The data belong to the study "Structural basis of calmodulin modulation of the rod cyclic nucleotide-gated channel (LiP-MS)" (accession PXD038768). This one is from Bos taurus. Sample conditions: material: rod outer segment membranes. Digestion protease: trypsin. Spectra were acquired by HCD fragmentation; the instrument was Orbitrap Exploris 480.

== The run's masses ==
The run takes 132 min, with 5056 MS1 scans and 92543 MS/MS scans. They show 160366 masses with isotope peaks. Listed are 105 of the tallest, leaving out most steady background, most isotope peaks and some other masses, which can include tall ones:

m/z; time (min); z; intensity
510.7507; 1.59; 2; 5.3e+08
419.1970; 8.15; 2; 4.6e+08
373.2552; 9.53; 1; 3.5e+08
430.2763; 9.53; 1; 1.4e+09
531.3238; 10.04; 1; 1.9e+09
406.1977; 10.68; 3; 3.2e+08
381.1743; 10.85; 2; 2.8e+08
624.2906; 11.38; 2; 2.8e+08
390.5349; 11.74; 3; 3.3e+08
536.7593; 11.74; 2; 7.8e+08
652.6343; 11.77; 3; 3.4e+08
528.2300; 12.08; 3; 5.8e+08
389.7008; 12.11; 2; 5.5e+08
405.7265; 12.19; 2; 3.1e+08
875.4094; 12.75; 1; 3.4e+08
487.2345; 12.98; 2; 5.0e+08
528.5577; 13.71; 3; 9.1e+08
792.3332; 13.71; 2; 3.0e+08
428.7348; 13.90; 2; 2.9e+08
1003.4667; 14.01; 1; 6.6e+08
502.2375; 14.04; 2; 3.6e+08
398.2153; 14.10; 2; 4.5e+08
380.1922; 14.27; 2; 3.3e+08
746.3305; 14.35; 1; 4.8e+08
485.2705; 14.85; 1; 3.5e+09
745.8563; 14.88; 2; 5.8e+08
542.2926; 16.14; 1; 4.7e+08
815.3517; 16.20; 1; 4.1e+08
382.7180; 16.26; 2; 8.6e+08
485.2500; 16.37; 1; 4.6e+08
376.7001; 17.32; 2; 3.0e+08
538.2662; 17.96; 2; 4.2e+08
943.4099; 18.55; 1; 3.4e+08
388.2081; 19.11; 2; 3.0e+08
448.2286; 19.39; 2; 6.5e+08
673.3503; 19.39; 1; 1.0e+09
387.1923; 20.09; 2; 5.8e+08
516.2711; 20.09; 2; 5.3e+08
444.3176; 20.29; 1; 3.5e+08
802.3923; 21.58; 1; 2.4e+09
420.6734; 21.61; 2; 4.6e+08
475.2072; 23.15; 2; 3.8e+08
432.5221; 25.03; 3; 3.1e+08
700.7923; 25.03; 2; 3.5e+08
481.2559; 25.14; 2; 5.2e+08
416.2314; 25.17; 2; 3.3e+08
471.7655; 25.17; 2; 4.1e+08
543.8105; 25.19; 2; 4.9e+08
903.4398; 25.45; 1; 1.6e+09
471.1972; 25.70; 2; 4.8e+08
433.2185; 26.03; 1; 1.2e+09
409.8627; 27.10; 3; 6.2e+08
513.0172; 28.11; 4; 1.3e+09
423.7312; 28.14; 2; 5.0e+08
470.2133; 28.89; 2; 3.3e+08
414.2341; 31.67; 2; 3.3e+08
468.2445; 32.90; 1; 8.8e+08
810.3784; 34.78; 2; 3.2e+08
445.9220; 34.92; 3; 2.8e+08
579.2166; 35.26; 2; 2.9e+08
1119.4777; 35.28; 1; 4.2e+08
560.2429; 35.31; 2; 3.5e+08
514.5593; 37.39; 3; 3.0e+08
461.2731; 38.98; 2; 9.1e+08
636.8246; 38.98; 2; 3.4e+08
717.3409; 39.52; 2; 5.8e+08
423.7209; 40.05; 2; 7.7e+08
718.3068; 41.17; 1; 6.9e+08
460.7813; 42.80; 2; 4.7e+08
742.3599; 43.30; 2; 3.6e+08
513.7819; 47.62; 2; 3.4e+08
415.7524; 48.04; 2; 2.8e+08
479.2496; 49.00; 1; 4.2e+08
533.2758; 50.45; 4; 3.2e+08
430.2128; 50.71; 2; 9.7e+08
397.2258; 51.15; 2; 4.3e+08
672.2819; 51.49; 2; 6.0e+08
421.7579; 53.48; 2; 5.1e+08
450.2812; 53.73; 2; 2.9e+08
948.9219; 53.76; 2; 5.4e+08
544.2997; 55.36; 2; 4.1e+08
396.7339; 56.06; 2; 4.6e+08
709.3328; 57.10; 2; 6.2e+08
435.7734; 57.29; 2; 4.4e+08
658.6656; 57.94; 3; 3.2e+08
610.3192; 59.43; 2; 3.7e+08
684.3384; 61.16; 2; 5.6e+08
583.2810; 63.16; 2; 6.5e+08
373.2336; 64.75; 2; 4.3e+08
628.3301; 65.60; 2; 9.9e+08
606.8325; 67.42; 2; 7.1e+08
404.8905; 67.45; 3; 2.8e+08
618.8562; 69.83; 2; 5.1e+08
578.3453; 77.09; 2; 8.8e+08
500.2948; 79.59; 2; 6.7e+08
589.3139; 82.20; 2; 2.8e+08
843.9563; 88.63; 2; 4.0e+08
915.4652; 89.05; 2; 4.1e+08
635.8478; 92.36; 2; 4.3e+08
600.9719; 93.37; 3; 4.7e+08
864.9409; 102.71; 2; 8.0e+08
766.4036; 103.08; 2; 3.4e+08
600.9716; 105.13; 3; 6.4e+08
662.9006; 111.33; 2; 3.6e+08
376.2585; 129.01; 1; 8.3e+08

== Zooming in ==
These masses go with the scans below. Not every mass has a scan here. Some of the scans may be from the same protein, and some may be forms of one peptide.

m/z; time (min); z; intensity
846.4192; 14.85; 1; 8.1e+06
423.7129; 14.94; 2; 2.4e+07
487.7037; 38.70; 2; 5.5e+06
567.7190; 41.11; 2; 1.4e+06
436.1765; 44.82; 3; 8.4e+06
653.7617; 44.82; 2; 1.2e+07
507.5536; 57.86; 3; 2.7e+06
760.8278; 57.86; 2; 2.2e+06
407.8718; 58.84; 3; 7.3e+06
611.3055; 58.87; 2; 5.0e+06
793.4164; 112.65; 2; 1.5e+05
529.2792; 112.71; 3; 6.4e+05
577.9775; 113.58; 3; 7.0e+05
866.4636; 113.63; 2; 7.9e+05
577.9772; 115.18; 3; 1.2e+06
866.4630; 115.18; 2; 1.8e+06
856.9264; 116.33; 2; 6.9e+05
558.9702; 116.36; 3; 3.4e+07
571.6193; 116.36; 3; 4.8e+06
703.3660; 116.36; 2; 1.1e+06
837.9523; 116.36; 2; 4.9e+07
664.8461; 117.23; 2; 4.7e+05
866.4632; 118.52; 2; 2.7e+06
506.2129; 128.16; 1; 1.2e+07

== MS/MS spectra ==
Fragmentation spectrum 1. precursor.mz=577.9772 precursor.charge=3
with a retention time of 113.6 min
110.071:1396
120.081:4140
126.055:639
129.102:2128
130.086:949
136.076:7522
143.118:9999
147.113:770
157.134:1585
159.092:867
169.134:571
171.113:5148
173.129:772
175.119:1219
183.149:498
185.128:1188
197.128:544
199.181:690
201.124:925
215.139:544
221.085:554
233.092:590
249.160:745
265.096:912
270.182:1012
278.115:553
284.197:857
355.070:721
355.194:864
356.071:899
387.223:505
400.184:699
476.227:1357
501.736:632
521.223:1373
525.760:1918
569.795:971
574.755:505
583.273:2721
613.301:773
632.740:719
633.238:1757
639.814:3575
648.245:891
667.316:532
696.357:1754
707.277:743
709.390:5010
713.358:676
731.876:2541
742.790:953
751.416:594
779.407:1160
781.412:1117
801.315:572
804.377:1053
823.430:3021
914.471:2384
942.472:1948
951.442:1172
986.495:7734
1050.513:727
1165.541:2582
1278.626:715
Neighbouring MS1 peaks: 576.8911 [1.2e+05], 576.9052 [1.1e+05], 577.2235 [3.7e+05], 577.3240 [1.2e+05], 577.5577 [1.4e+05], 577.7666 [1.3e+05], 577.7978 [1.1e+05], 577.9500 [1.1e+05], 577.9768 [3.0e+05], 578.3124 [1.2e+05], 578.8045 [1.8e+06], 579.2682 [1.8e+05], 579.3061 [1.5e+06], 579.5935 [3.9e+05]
Suggested sequence: no confident match

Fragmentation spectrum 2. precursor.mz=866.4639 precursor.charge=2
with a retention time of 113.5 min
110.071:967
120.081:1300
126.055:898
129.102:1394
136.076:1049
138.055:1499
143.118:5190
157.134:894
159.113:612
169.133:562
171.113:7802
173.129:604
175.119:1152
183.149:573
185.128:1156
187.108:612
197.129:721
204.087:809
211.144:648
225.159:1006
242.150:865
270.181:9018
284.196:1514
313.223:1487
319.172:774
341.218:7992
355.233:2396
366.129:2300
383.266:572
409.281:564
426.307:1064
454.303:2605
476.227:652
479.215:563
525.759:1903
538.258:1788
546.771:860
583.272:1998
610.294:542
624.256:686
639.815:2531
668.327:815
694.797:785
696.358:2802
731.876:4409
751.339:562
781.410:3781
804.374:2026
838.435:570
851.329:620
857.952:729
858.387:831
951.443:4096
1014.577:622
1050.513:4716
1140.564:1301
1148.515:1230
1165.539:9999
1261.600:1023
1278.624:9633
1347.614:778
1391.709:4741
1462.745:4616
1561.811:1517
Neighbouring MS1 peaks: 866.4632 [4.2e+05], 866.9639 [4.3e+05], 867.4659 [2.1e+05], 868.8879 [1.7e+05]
Suggested sequence: AVVALIDVFH(+57.02)QYSGR
Confidence: 0.90
Identified fragments: y9 = 1165.539, y10 = 1278.624, b3 = 270.181, b4 = 341.218, b2 = 171.113, a2 = 143.118, y11 = 1391.709, y8 = 1050.513, y12 = 1462.745, y12++ = 731.876, y7 = 951.443, y13++ = 781.410, y11++ = 696.358, b5 = 454.303, y10++ = 639.815, y6 = 804.374, y9++ = 583.272, y8++ = 525.759, y13 = 1561.811, int(VAL) = 284.196, a4 = 313.223, immonium F = 120.081, y9-NH3 = 1148.515, int(AL) = 185.128, y1 = 175.119, a5 = 426.307, immonium Y = 136.076, y10-NH3 = 1261.600, immonium H = 110.071, int(AL-CO) = 157.134, y3 = 319.172, precursor-NH3++ = 857.952, y7++ = 476.227, int(VVAL) = 383.266, y5 = 610.294

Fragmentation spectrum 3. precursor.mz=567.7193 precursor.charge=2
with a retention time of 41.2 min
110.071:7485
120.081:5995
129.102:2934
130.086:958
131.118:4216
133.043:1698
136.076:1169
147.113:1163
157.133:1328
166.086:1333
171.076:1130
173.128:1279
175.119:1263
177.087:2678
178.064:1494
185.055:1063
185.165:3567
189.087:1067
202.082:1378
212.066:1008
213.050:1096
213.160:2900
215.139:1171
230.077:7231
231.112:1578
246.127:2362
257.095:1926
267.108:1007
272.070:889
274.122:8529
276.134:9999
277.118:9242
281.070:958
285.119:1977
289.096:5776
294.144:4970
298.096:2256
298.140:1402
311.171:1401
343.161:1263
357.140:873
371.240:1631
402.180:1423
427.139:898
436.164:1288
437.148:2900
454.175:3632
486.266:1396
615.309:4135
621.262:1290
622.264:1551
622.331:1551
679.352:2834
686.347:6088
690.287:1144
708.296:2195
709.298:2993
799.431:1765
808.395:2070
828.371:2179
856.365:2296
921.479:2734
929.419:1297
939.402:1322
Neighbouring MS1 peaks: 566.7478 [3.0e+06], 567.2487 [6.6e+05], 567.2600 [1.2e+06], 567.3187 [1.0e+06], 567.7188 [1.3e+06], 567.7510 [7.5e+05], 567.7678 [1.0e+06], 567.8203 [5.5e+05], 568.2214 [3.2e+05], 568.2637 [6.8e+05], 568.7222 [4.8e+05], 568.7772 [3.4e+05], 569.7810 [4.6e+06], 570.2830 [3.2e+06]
Suggested sequence: not identified

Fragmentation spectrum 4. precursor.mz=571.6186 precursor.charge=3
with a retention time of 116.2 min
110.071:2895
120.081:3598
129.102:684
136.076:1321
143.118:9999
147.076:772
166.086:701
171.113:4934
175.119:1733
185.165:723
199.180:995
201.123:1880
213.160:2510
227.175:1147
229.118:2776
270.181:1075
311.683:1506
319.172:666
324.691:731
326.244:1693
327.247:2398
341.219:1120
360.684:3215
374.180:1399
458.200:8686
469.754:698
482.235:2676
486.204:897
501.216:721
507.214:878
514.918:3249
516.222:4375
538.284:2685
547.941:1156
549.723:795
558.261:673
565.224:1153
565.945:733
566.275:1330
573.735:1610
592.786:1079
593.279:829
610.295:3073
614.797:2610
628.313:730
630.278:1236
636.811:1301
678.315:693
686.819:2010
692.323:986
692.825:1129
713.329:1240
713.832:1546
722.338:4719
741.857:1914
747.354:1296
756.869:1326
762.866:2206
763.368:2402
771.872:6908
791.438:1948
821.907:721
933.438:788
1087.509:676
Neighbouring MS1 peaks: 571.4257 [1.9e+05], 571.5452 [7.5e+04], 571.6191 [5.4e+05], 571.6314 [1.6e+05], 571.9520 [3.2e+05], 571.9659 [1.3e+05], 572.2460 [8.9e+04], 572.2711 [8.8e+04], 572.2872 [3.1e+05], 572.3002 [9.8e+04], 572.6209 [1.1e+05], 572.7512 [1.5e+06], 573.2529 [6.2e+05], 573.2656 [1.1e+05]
Relative to scan 2, the neutral mass is about 19.08 Da lighter. Shared peaks include that scan's b2, b3, b4, y1, y3 and y5. Moved by the same mass, divided by the ion's charge: scan 2's y9++ to 573.735, y10++ to 630.278, y11++ to 686.819, y12++ to 722.338, y13++ to 771.872.
Suggested sequence: AVVALIDVFHQYSGR and a calcium ion in place of two protons (+37.947 Da), position not fixed by the fragments
Confidence: 0.90
Identified fragments: a2 = 143.118, y13++ = 771.872, b2 = 171.113, y12++ = 722.338, int(HQYS) = 516.222, immonium F = 120.081, y13+++ = 514.918, y5 = 610.295, immonium H = 110.071, y4 = 482.235, y13-H2O++ 13C = 763.368, y13-H2O++ = 762.866, y11++ = 686.819, y1 = 175.119, y9++ = 573.735, y12-NH3++ = 713.832, y6++ = 374.180, precursor-NH3+++ 13C = 566.275, immonium Y = 136.076, y6 = 747.354, y12-H2O++ = 713.329, y10++ = 630.278, y14+++ = 547.941, y9-NH3++ = 565.224, int(LI) = 227.175, b4 = 341.219, b3 = 270.181, int(LI-CO) = 199.180, precursor-NH3+++ = 565.945, y3 = 319.172

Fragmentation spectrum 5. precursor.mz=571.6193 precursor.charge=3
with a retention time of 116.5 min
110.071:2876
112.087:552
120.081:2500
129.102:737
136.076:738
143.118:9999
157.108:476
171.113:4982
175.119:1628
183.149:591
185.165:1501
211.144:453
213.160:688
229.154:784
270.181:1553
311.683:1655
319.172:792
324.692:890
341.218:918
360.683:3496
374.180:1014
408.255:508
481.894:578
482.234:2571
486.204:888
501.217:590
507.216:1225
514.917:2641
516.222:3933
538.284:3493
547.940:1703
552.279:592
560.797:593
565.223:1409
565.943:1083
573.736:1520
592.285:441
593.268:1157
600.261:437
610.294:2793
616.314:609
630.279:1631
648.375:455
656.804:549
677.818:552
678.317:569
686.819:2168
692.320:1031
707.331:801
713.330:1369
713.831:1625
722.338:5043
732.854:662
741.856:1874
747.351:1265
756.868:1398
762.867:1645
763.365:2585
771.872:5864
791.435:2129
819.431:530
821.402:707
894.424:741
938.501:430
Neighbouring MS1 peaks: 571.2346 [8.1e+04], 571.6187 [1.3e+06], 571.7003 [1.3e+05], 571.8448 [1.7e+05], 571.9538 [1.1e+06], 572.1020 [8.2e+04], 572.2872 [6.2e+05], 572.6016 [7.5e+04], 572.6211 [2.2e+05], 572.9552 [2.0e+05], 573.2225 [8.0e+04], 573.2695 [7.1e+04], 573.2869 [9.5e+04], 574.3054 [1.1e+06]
The same precursor as scan 4 and at about the same time. Recurring here: scan 4's y6++, y9++, y10++, y11++, y12++, y13++, y13+++ and y14+++.
Suggested sequence: AVVALIDVFHQYSGR with a calcium ion in place of two protons (+37.947 Da); the site is not settled
Confidence: 0.90
Identified fragments: a2 = 143.118, y13++ = 771.872, y12++ = 722.338, b2 = 171.113, int(HQYS) = 516.222, immonium H = 110.071, y5 = 610.294, y13+++ = 514.917, y13-NH3++ = 763.365, y4 = 482.234, immonium F = 120.081, y11++ = 686.819, a8 = 791.435, y14+++ = 547.940, y13-H2O++ = 762.867, y10++ = 630.279, y1 = 175.119, y12-NH3++ = 713.831, b3 = 270.181, y9++ = 573.736, y9-NH3++ = 565.223, y12-H2O++ = 713.330, y6 = 747.351, y5-NH3 = 593.268, precursor-NH3+++ = 565.943, y6++ = 374.180, b4 = 341.218, y3 = 319.172, y7 = 894.424, immonium Y = 136.076, y14++ = 821.402, b11++ = 616.314, b10++ = 552.279, y12+++ = 481.894, y11-H2O++ 13C = 678.317, immonium R-NH3 = 112.087, y11-H2O++ = 677.818, b8 = 819.431, y1-H2O = 157.108, y5-H2O = 592.285

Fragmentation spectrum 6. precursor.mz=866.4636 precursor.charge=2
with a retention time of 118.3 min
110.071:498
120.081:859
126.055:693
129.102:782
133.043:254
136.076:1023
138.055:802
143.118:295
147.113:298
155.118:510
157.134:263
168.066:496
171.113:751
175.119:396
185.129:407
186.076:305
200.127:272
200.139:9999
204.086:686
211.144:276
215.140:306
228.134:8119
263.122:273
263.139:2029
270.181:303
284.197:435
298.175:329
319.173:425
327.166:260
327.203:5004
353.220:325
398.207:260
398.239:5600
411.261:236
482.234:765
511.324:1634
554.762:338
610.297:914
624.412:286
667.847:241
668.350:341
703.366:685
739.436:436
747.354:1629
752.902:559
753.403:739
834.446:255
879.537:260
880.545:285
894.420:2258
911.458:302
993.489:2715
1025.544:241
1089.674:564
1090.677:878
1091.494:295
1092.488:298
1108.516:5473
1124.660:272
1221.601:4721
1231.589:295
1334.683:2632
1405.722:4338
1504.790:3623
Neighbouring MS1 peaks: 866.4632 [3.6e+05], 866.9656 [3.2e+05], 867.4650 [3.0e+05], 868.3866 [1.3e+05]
Same precursor as scan 2, but 5 min later. A modification may sit on another residue here, which would move the fragments between the two sites. Recurring here: scan 2's y1, y3 and y5.
Suggested sequence: (+57.02)-AVVALIDVFHQYSGR
Confidence: 0.70
Identified fragments: a2 = 200.139, b2 = 228.134, b4 = 398.239, y9 = 1108.516, b3 = 327.203, y10 = 1221.601, y12 = 1405.722, y13 = 1504.790, y8 = 993.489, y11 = 1334.683, y7 = 894.420, b5 = 511.324, y6 = 747.354, immonium Y = 136.076, y5 = 610.297, immonium F = 120.081, y4 = 482.234, int(VA) = 171.113, y13++ 13C = 753.403, y12++ = 703.366, y13++ = 752.902, immonium H = 110.071, b7 = 739.436, int(VAL) = 284.197, y3 = 319.173, int(AL) = 185.129, y1 = 175.119, y11++ 13C = 668.350, y9++ = 554.762, int(VVA) = 270.181, y9-NH3 = 1091.494, int(VA-CO) = 143.118, b6 = 624.412, int(AL-CO) = 157.134, y11++ = 667.847

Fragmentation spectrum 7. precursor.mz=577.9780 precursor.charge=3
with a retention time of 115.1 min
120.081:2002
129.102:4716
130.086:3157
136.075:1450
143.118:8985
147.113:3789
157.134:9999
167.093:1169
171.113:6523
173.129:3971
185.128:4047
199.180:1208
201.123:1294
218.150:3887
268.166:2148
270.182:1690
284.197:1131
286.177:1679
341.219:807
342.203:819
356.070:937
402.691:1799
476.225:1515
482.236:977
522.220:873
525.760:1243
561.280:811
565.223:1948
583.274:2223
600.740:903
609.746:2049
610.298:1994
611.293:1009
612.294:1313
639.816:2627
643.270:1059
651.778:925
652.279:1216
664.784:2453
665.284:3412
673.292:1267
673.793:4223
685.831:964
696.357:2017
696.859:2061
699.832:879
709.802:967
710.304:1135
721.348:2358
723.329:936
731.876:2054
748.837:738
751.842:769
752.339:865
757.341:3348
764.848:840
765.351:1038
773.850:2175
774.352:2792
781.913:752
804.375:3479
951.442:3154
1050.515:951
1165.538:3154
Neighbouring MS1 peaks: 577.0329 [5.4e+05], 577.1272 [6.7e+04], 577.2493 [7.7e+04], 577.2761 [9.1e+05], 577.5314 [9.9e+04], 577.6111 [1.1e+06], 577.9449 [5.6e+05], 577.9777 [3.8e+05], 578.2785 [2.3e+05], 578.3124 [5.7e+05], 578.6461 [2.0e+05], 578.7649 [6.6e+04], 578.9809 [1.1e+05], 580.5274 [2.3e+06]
The same neutral mass as scan 2, at another charge, but 2 min later. The peaks in common include that scan's y7++, y8, y8++, y9, y9++, y10++, y11++ and y12++.
Suggested sequence: AVVALIDVFH(+57.02)QYSGR
Confidence: 0.90
Identified fragments: a2 = 143.118, b2 = 171.113, y6 = 804.375, y7 = 951.442, y9 = 1165.538, y10++ = 639.816, y9++ = 583.274, y11++ 13C = 696.859, y12++ = 731.876, y11++ = 696.357, immonium F = 120.081, y5 = 610.298, y6++ = 402.691, b3 = 270.182, y7++ = 476.225, immonium Y = 136.075, y8++ = 525.760, int(VAL) = 284.197, y4 = 482.236, y8 = 1050.515, int(LID) = 342.203, b4 = 341.219

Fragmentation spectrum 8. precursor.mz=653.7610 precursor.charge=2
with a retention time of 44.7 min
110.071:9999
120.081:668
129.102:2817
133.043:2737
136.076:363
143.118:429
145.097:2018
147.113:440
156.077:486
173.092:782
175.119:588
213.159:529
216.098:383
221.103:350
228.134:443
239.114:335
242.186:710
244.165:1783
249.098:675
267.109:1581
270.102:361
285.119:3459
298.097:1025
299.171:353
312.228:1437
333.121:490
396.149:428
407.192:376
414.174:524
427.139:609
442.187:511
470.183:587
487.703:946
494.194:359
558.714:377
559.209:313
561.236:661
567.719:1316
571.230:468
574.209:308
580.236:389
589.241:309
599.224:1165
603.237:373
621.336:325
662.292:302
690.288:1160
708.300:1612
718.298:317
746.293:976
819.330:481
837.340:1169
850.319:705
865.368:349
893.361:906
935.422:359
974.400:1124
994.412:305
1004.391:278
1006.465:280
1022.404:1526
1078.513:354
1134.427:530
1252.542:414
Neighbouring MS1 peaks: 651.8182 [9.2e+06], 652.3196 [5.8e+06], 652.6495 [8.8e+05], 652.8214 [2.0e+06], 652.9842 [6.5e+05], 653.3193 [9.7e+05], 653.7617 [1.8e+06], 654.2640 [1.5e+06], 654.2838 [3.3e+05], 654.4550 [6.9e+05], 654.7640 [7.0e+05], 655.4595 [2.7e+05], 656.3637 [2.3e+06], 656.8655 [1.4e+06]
Suggested sequence: TAC(+57.02)HEFFEHE
Confidence: 0.99
Identified fragments: immonium H = 110.071, y2 = 285.119, immonium C(cam) = 133.043, a2 = 145.097, y5 = 708.300, y2-H2O = 267.109, b8 = 1022.404, y8++ = 567.719, y6 = 837.340, b5 = 599.224, y5-H2O = 690.288, y7 = 974.400, int(C(+57.02)H) = 298.097, b6 = 746.293, y7++ = 487.703, b7 = 893.361, b2 = 173.092, immonium F = 120.081, y4 = 561.236, int(C(+57.02)HE) = 427.139, b4 = 470.183, y8 = 1134.427, a4 = 442.187, b3 = 333.121, y6-H2O = 819.330, b9-H2O++ = 571.230, y3-H2O = 396.149, b9++ = 580.236, y8-H2O++ = 558.714, y9++ = 603.237, int(C(+57.02)H-CO) = 270.102, a7 = 865.368, a6 = 718.298, int(C(+57.02)HEF) = 574.209, a8 = 994.412, b8-H2O = 1004.391

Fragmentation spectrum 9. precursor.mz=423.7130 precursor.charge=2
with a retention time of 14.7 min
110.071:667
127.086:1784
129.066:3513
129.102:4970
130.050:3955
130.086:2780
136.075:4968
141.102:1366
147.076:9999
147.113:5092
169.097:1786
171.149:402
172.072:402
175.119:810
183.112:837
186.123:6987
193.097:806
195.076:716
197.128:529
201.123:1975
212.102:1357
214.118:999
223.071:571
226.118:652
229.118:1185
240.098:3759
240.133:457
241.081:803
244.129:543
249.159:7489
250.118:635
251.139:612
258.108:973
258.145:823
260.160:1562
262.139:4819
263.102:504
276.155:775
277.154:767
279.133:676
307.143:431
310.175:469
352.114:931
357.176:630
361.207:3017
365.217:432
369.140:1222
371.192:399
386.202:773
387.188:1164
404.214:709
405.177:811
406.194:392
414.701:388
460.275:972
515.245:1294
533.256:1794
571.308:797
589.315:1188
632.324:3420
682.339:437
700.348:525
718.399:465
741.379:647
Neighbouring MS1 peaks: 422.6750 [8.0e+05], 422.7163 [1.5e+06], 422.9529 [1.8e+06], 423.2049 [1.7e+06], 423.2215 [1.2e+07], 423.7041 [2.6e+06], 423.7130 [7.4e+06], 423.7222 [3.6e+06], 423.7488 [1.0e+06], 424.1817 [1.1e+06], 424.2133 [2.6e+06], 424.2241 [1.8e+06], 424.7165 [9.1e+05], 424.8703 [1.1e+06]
Suggested sequence: EQEVVDK
Confidence: 0.99
Identified fragments: y1 = 147.113, y1-H2O = 129.102, y2 = 262.139, b2-H2O = 240.098, y3 = 361.207, y1-NH3 = 130.086, b3-H2O = 369.140, y5 = 589.315, b2 = 258.108, y4 = 460.275, b2-NH3 = 241.081, y5-H2O = 571.308, int(QEV) = 357.176, y2-H2O = 244.129, y6-NH3 = 700.348

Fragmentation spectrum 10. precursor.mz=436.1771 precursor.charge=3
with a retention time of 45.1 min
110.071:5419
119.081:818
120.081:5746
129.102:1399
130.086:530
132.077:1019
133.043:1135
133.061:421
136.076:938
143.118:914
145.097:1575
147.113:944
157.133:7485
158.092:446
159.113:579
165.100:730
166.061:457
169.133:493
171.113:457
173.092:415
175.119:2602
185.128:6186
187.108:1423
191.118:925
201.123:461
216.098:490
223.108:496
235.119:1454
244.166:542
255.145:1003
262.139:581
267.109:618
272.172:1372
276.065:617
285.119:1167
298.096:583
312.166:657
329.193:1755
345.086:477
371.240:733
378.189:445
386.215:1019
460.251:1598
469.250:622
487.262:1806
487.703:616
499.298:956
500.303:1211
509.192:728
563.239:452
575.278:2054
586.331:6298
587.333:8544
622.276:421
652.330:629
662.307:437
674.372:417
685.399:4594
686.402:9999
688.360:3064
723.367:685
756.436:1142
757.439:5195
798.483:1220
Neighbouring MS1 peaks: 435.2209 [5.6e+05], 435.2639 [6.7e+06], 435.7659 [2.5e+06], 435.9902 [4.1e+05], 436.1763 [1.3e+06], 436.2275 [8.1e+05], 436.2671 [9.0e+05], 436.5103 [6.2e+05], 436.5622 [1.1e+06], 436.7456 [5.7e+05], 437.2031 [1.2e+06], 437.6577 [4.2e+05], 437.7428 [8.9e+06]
Suggested sequence: unassigned

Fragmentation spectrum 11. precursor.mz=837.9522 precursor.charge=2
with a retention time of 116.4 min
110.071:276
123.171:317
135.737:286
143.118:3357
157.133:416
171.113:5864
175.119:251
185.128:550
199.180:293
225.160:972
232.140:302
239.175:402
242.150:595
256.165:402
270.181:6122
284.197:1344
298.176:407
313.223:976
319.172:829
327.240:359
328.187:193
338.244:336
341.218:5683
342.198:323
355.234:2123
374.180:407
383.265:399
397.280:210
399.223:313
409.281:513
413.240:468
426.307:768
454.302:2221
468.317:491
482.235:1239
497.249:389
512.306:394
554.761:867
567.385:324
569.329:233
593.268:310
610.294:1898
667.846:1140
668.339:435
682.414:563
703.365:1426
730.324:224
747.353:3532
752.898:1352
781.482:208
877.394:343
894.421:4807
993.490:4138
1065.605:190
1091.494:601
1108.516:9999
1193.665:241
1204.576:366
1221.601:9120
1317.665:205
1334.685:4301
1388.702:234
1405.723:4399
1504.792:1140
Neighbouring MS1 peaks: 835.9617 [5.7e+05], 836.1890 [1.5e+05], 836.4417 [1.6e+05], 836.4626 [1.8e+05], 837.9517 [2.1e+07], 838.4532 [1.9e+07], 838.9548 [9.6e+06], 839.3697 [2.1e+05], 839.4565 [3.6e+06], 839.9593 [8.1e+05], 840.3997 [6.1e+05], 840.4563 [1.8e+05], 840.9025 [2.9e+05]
Compared with scan 7, this peptide measures about 57.02 Da lighter. Recurring here: scan 7's b2, b3, b4, y4 and y5. Shifted by that mass, divided by the ion's charge: scan 7's y6 to 747.353, y7 to 894.421, y8 to 993.490, y8++ to 497.249, y9 to 1108.516.
Suggested sequence: AVVALIDVFHQYSGR
Confidence: 0.99
Identified fragments: y9 = 1108.516, y10 = 1221.601, b3 = 270.181, b2 = 171.113, b4 = 341.218, y7 = 894.421, y12 = 1405.723, y11 = 1334.685, y8 = 993.490, y6 = 747.353, a2 = 143.118, b5 = 454.302, y5 = 610.294, y12++ = 703.365, y13++ = 752.898, int(VAL) = 284.197, y4 = 482.235, y11++ = 667.846, y13 = 1504.792, a4 = 313.223, y9++ = 554.761, y3 = 319.172, a5 = 426.307, y9-NH3 = 1091.494, b7 = 682.414, int(AL) = 185.128, int(ALID) = 413.240, int(AL-CO) = 157.133, int(VVAL) = 383.265, y8++ = 497.249, y10-NH3 = 1204.576, y7-NH3 = 877.394, b6 = 567.385, y5-NH3 = 593.268, y2 = 232.140, immonium H = 110.071, y1 = 175.119, b11 = 1193.665, y12-NH3 = 1388.702, y6-NH3 = 730.324, int(VALI) = 397.280, b8 = 781.482, y11-NH3 = 1317.665, int(IDV) = 328.187, b10 = 1065.605

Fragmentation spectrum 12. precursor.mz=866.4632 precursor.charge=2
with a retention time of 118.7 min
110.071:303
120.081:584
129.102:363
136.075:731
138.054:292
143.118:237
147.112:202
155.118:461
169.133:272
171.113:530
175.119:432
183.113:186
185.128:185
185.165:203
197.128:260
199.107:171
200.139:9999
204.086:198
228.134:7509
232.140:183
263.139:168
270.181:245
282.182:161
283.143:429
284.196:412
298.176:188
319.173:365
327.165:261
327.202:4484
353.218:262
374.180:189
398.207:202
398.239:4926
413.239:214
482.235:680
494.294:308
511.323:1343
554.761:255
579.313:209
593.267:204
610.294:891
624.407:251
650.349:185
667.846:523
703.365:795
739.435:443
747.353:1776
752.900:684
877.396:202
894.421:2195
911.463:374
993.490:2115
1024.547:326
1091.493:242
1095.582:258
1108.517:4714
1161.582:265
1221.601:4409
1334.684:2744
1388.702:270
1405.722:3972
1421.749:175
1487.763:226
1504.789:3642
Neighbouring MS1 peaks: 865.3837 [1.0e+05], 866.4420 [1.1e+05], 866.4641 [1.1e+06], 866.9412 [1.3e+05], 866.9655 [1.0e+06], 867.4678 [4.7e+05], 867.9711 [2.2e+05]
Same precursor as scan 2, but 5 min later. A modification may sit on another residue here, which would move the fragments between the two sites. The peaks in common include that scan's y1, y3 and y5.
Suggested sequence: (+57.02)-AVVALIDVFHQYSGR
Confidence: 0.70
Identified fragments: a2 = 200.139, b2 = 228.134, b4 = 398.239, y9 = 1108.517, b3 = 327.202, y10 = 1221.601, y12 = 1405.722, y13 = 1504.789, y11 = 1334.684, y7 = 894.421, y8 = 993.490, y6 = 747.353, b5 = 511.323, y5 = 610.294, y12++ = 703.365, immonium Y = 136.075, y13++ = 752.900, y4 = 482.235, immonium F = 120.081, int(VA) = 171.113, y11++ = 667.846, b7 = 739.435, y1 = 175.119, int(VAL) = 284.196, y3 = 319.173, immonium H = 110.071, y12-NH3 = 1388.702, y9++ = 554.761, b6 = 624.407, int(VVA) = 270.181, y9-NH3 = 1091.493, int(VA-CO) = 143.118, y13-NH3 = 1487.763, int(ALID) = 413.239, y5-NH3 = 593.267, y7-NH3 = 877.396, int(AL) = 185.128, y2 = 232.140

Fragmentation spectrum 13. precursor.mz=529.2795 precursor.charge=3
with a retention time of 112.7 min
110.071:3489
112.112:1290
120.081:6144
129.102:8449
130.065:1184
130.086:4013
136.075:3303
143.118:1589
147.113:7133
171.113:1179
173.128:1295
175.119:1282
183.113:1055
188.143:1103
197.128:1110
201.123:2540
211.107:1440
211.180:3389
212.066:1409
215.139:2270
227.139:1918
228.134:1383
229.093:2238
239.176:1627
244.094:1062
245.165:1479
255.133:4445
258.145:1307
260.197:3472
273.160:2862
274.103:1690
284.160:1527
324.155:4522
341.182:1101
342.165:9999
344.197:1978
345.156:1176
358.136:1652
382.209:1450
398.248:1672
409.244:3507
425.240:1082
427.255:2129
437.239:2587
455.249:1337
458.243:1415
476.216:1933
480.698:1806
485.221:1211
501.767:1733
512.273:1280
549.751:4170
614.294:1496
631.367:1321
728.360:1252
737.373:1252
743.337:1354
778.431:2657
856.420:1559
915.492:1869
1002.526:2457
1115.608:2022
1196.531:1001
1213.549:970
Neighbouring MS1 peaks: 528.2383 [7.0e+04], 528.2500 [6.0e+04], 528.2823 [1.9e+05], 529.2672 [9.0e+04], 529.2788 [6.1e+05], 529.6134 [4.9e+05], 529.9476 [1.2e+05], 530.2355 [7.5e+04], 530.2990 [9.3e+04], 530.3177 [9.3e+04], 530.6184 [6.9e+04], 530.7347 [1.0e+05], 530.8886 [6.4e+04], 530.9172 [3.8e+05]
Suggested sequence: INNELSHFLEEIK
Confidence: 0.99
Identified fragments: y1-H2O = 129.102, y1 = 147.113, immonium F = 120.081, y1-NH3 = 130.086, immonium H = 110.071, y2 = 260.197, y6 = 778.431, y8 = 1002.526, y9 = 1115.608, y7 = 915.492, y8++ = 501.767, int(NNE) = 358.136, b2-NH3 = 211.107, b2 = 228.134, y5 = 631.367, y12-NH3++ = 728.360

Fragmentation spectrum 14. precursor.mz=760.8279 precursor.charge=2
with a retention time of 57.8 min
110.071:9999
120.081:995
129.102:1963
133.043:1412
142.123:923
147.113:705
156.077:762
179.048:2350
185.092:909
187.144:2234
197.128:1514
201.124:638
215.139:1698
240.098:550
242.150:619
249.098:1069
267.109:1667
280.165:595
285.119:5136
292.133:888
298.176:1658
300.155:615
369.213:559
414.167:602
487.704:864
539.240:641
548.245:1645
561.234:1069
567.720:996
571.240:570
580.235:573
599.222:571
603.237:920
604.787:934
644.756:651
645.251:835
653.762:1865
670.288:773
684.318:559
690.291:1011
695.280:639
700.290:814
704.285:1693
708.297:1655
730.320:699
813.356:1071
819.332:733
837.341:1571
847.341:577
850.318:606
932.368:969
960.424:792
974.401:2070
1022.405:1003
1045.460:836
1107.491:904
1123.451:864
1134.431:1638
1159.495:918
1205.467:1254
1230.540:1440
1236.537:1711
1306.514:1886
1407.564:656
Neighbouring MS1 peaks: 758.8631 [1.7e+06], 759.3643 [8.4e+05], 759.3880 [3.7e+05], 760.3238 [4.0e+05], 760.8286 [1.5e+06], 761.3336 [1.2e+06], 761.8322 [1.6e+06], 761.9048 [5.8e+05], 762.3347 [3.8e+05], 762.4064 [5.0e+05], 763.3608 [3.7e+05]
Relative to scan 8, the neutral mass is about 214.13 Da heavier. Recurring here: that scan's y4, y5, y6, y7, y7++, y8, y8++ and y9++. Moved by the same mass: that scan's b4 to 684.318 (b6 here), b5 to 813.356 (b7 here), b6 to 960.424 (b8 here), b7 to 1107.491 (b9 here), b8 to 1236.537 (b10 here).
Suggested sequence: ITTAC(+57.02)HEFFEHE
Confidence: 0.99
Identified fragments: immonium H = 110.071, y2 = 285.119, a2 = 187.144, y7 = 974.401, y10 = 1306.514, y10++ = 653.762, b10 = 1236.537, b2 = 215.139, y11++ = 704.285, y2-H2O = 267.109, b3-H2O = 298.176, y5 = 708.297, y8 = 1134.431, y6 = 837.341, b2-H2O = 197.128, immonium C(cam) = 133.043, y9 = 1205.467, b7 = 813.356, y4 = 561.234, y5-H2O = 690.291, y8++ = 567.720, immonium F = 120.081, y9++ = 603.237, b9 = 1107.491, y7++ = 487.704, b8 = 960.424, y6-H2O = 819.332, y11 = 1407.564, y10-H2O++ = 644.756, y11-H2O++ = 695.280, y3 = 414.167, b4-H2O = 369.213, b6 = 684.318

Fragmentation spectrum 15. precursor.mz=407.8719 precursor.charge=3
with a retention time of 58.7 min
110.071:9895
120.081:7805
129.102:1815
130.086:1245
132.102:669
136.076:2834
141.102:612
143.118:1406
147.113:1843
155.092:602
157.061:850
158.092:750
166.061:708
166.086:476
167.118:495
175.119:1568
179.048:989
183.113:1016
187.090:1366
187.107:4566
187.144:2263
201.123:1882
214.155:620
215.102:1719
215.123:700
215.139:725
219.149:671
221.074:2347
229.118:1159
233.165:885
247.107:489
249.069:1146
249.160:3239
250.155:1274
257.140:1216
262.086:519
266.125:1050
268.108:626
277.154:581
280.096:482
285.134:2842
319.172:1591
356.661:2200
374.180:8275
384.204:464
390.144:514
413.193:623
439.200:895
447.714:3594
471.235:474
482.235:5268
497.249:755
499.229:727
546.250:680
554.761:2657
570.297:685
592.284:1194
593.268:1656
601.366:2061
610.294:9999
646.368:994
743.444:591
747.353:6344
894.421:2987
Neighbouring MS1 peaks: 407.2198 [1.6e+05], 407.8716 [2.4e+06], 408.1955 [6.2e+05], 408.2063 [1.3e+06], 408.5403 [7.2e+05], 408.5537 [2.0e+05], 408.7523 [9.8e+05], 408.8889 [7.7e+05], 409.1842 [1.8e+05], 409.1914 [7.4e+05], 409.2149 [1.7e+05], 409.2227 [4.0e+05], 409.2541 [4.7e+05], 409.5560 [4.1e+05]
Against scan 11, the neutral mass is about 453.30 Da lighter. Recurring here: that scan's y1, y3, y4, y5, y6, y7, y8++ and y9++. Shifted by that mass: scan 11's b7 to 229.118 (b2 here).
Suggested sequence: IDVFHQYSGR
Confidence: 0.99
Identified fragments: y5 = 610.294, immonium H = 110.071, y6++ = 374.180, immonium F = 120.081, y6 = 747.353, y4 = 482.235, int(DV-CO) = 187.107, y7++ = 447.714, y7 = 894.421, int(FH) = 285.134, immonium Y = 136.076, y9++ = 554.761, a2 = 201.123, int(DV) = 215.102, y5-NH3 = 593.268, y3 = 319.172, y1 = 175.119, int(FH-CO) = 257.140, y5-H2O = 592.284, b2 = 229.118, int(HQ) = 266.125, y7-NH3++ = 439.200, y8++ = 497.249, y1-NH3 = 158.092, int(DVFH) = 499.229, y9-NH3++ = 546.250, int(FHQ) = 413.193, int(VFH) = 384.204

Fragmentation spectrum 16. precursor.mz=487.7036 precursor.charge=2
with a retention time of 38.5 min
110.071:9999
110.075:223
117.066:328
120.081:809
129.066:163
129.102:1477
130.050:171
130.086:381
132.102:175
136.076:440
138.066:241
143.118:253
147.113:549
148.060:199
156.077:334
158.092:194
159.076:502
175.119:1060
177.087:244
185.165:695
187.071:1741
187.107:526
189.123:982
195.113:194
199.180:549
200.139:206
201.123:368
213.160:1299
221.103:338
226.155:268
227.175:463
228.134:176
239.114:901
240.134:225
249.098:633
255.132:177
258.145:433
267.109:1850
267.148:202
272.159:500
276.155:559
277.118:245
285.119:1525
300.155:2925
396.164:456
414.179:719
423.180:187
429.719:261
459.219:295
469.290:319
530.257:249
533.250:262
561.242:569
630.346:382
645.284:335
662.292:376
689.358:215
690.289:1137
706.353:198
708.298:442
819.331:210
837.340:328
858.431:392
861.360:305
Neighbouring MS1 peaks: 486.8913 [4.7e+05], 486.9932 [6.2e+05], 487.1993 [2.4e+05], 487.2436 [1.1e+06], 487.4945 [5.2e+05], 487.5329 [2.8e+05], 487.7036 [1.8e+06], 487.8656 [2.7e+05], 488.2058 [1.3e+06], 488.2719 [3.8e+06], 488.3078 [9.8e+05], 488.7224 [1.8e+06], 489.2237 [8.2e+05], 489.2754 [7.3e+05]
Relative to scan 8, this peptide measures about 332.11 Da lighter. Recurring here: that scan's y2, y5 and y6. Moved by the same mass: scan 8's b5 to 267.109 (b2 here), b6 to 414.179 (b3 here), b7 to 561.242 (b4 here), b8 to 690.289 (b5 here).
Suggested sequence: HEFFEHE
Confidence: 0.99
Identified fragments: immonium H = 110.071, b2 = 267.109, y2 = 285.119, b5 = 690.289, a2 = 239.114, immonium F = 120.081, b3 = 414.179, b2-H2O = 249.098, b4 = 561.242, b3-H2O = 396.164, y5 = 708.298, a5 = 662.292, y6 = 837.340, a4 = 533.250, int(EF) = 277.118, y6-H2O = 819.331, y1 = 148.060, y1-H2O = 130.050

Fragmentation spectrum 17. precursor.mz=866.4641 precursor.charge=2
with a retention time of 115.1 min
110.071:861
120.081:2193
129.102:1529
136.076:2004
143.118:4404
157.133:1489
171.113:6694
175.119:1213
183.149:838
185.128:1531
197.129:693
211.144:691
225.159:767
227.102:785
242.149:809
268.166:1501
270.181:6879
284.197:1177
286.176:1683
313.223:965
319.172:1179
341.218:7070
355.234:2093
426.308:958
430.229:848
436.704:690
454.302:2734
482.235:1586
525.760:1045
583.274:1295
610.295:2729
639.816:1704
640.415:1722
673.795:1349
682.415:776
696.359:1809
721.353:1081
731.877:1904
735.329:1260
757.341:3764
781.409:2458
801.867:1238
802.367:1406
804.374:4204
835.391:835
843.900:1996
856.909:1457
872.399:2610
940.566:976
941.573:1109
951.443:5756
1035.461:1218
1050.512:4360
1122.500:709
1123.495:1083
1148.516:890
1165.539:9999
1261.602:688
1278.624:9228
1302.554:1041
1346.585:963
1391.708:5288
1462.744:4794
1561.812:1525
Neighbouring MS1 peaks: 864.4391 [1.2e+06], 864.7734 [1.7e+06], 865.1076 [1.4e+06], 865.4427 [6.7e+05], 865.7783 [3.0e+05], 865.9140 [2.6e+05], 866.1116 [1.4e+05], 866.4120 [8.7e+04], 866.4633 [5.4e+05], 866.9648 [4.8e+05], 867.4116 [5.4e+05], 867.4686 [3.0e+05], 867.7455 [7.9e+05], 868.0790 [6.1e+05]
Same precursor as scan 2, but 2 min later. Shared peaks include scan 2's y10, y10++, y11, y11++, y12, y12++, y13 and y13++.
Suggested sequence: AVVALIDVFH(+57.02)QYSGR
Confidence: 0.90
Identified fragments: y9 = 1165.539, y10 = 1278.624, b4 = 341.218, b3 = 270.181, b2 = 171.113, y7 = 951.443, y11 = 1391.708, y12 = 1462.744, a2 = 143.118, y8 = 1050.512, y6 = 804.374, b5 = 454.302, y5 = 610.295, y13++ = 781.409, immonium F = 120.081, immonium Y = 136.076, y12++ = 731.877, y11++ = 696.359, y10++ = 639.816, y4 = 482.235, int(AL) = 185.128, y13 = 1561.812, int(AL-CO) = 157.133, y9++ = 583.274, y1 = 175.119, y3 = 319.172, int(VAL) = 284.197, y8++ = 525.760, a4 = 313.223, a5 = 426.308, y9-NH3 = 1148.516, immonium H = 110.071, b7 = 682.415, y10-NH3 = 1261.602

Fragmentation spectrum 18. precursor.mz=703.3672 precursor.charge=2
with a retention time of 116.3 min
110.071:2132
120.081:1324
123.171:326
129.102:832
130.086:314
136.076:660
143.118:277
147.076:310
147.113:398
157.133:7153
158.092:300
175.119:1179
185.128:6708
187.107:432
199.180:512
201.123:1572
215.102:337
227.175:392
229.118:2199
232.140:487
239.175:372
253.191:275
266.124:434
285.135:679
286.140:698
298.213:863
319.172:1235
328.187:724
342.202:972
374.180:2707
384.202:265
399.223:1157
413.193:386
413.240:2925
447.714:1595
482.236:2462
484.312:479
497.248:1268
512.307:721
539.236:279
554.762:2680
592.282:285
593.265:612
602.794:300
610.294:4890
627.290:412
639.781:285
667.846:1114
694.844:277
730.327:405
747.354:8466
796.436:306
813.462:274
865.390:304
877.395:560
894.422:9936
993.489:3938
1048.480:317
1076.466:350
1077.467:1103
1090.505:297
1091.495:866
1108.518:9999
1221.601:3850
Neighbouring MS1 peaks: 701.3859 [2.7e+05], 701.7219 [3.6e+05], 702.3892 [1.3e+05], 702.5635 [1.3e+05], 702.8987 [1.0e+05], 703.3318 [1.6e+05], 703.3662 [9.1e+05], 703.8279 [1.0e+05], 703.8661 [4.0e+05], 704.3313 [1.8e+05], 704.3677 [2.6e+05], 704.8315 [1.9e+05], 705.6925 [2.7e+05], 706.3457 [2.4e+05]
Compared with scan 15, this peptide measures about 184.13 Da heavier. Shared peaks include scan 15's y4, y5, y6, y6++, y7, y7++, y8++ and y9++. Moved by the same mass: that scan's b2 to 413.240 (b4 here).
Suggested sequence: ALIDVFHQYSGR
Confidence: 0.99
Identified fragments: y9 = 1108.518, y7 = 894.422, y6 = 747.354, a2 = 157.133, b2 = 185.128, y5 = 610.294, y8 = 993.489, y10 = 1221.601, b4 = 413.240, y6++ = 374.180, y9++ = 554.762, y4 = 482.236, int(ID) = 229.118, immonium H = 110.071, y7++ = 447.714, int(ID-CO) = 201.123, immonium F = 120.081, y8++ = 497.248, y3 = 319.172, y1 = 175.119, y11++ = 667.846, int(LID) = 342.202, y9-NH3 = 1091.495, b3 = 298.213, int(IDV) = 328.187, b5 = 512.307, int(FH) = 285.135, immonium Y = 136.076, y5-NH3 = 593.265, y7-NH3 = 877.395, int(LI-CO) = 199.180, y2 = 232.140, a5 = 484.312, int(HQ) = 266.124, int(DV-CO) = 187.107, y6-NH3 = 730.327, int(LI) = 227.175, int(FHQ) = 413.193, int(DV) = 215.102, b7 = 796.436, y10-NH3++ = 602.794, y1-NH3 = 158.092, y9-H2O = 1090.505, y5-H2O = 592.282, precursor-NH3++ = 694.844, int(VFH) = 384.202

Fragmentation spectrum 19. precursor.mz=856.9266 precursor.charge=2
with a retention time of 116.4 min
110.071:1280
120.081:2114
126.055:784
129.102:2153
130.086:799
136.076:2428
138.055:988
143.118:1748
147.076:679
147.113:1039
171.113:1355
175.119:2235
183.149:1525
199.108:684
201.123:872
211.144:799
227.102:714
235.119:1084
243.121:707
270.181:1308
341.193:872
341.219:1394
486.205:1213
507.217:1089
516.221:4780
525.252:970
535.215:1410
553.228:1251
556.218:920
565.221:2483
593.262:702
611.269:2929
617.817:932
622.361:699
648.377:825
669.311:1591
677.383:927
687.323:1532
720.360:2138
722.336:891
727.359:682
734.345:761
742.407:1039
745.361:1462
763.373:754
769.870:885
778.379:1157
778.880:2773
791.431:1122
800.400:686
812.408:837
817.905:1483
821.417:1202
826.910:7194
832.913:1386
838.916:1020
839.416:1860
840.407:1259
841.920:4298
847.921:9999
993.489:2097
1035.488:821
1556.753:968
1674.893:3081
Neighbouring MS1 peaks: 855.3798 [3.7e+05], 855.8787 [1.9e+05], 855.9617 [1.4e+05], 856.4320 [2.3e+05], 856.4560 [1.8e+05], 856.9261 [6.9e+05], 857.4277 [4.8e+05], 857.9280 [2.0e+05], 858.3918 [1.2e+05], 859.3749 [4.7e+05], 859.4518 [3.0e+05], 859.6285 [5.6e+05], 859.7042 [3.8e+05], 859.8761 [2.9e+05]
Suggested sequence: AVVALIDVFHQYSGR, carrying a calcium ion in place of two protons (+37.947 Da) at an undetermined site
Confidence: 0.40
Identified fragments: precursor-H2O++ = 847.921, int(HQYS) = 516.221, y9-NH3++ = 565.221, immonium Y = 136.076, y1 = 175.119, b7 = 720.360, immonium F = 120.081, y8 = 993.489, a2 = 143.118, b4 = 341.219, b2 = 171.113, b3 = 270.181, immonium H = 110.071, y12++ = 722.336, b14++ = 769.870, y14-H2O++ = 812.408, y5-NH3 = 593.262

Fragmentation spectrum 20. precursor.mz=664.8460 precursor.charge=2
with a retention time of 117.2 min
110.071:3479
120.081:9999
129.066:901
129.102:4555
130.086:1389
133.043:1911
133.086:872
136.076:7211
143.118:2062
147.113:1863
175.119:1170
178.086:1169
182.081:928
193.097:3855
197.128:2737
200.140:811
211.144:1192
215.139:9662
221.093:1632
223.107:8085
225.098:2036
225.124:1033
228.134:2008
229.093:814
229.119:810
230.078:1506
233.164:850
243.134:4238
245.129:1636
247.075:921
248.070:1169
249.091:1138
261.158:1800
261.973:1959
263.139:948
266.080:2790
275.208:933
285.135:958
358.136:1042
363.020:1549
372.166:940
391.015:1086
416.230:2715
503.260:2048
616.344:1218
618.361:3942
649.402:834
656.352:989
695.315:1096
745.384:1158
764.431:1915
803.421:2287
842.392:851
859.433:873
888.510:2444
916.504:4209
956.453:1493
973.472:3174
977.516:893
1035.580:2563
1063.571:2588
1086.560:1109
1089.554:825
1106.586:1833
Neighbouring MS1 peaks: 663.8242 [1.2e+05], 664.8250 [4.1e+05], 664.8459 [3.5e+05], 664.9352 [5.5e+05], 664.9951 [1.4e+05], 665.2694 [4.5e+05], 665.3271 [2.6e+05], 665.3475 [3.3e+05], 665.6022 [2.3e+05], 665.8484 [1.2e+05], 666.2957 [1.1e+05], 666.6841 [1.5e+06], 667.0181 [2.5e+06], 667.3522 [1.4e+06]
Suggested sequence: ELINNELSHFL
Confidence: 0.99
Identified fragments: immonium F = 120.081, a2 = 215.139, b2 = 243.134, immonium H = 110.071, y8 = 973.472, y3 = 416.230, y4 = 503.260, y2-H2O = 261.158, y8-NH3 = 956.453, y5 = 616.344, y6 = 745.384, y9 = 1086.560, int(NNE) = 358.136, b2-H2O = 225.124, int(SHF) = 372.166, y7 = 859.433

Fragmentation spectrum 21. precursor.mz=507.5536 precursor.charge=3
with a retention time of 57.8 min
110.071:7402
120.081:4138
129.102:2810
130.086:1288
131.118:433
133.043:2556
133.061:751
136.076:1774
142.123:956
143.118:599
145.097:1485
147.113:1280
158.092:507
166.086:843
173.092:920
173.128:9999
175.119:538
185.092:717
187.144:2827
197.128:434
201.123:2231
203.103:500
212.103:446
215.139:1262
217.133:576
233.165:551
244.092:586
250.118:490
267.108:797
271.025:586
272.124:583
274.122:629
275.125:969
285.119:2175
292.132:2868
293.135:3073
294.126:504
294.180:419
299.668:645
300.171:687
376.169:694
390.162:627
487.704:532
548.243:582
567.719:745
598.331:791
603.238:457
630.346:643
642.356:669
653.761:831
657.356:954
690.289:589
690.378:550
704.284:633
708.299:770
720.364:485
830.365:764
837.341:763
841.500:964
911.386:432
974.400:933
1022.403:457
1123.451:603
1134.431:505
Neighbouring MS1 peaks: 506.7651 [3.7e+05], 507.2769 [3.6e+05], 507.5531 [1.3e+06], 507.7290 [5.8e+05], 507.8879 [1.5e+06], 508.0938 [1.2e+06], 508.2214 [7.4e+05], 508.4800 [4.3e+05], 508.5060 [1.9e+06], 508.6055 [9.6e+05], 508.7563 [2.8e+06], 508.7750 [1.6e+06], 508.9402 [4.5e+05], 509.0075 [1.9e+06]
The same neutral mass as scan 14, in a different charge state and at about the same time. Recurring here: scan 14's y6, y7, y7++, y8, y8++, y9++, y10++ and y11++.
Suggested sequence: ITTAC(+57.02)HEFFEHE
Confidence: 0.99
Identified fragments: immonium H = 110.071, immonium F = 120.081, a2 = 187.144, immonium C(cam) = 133.043, y2 = 285.119, b2 = 215.139, y7 = 974.400, y10++ = 653.761, y2-H2O = 267.108, y5 = 708.299, y6 = 837.341, y8++ = 567.719, y11++ = 704.284, y5-H2O = 690.289, y7++ = 487.704, y8 = 1134.431, y9++ = 603.238, b2-H2O = 197.128

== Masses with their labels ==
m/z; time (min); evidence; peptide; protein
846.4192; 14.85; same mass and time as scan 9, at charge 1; EQEVVDK; S100B
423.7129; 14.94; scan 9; EQEVVDK; S100B
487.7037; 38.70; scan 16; HEFFEHE; S100B
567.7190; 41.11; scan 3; unknown; -
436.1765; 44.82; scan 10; unknown; -
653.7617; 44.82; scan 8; TAC(+57.02)HEFFEHE; S100B
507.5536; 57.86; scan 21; ITTAC(+57.02)HEFFEHE; S100B
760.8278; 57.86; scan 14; ITTAC(+57.02)HEFFEHE; S100B
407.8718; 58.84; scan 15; IDVFHQYSGR; S100B
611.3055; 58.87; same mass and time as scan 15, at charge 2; IDVFHQYSGR; S100B
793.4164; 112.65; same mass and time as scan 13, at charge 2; INNELSHFLEEIK; S100B
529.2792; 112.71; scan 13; INNELSHFLEEIK; S100B
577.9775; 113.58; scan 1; unknown; -
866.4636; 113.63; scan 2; AVVALIDVFH(+57.02)QYSGR; S100B
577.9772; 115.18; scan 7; AVVALIDVFH(+57.02)QYSGR; S100B
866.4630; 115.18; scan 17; AVVALIDVFH(+57.02)QYSGR; S100B
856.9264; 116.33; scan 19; AVVALIDVFHQYSGR with a calcium ion in place of two protons (+37.947 Da) (unlocalised) (only a guess); S100B, if the peptide is right
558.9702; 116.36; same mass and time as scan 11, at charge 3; AVVALIDVFHQYSGR; S100B
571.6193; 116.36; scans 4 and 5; AVVALIDVFHQYSGR, carrying a calcium ion in place of two protons (+37.947 Da) at an undetermined site; S100B
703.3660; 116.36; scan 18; ALIDVFHQYSGR; S100B
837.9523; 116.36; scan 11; AVVALIDVFHQYSGR; S100B
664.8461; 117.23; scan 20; ELINNELSHFL; S100B
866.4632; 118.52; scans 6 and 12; (+57.02)-AVVALIDVFHQYSGR (uncertain); S100B, if the peptide is right
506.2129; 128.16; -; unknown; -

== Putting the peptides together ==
- Scans 2, 4, 5, 7, 8, 9, 11, 13, 14, 15, 16, 17, 18, 20 and 21: 9 peptides of Protein S100-B (S100B, P02638). These scans cover residues 7-21, 35-56 and 81-92 of its 92 residues. Scans 6, 12 and 19 may belong here too.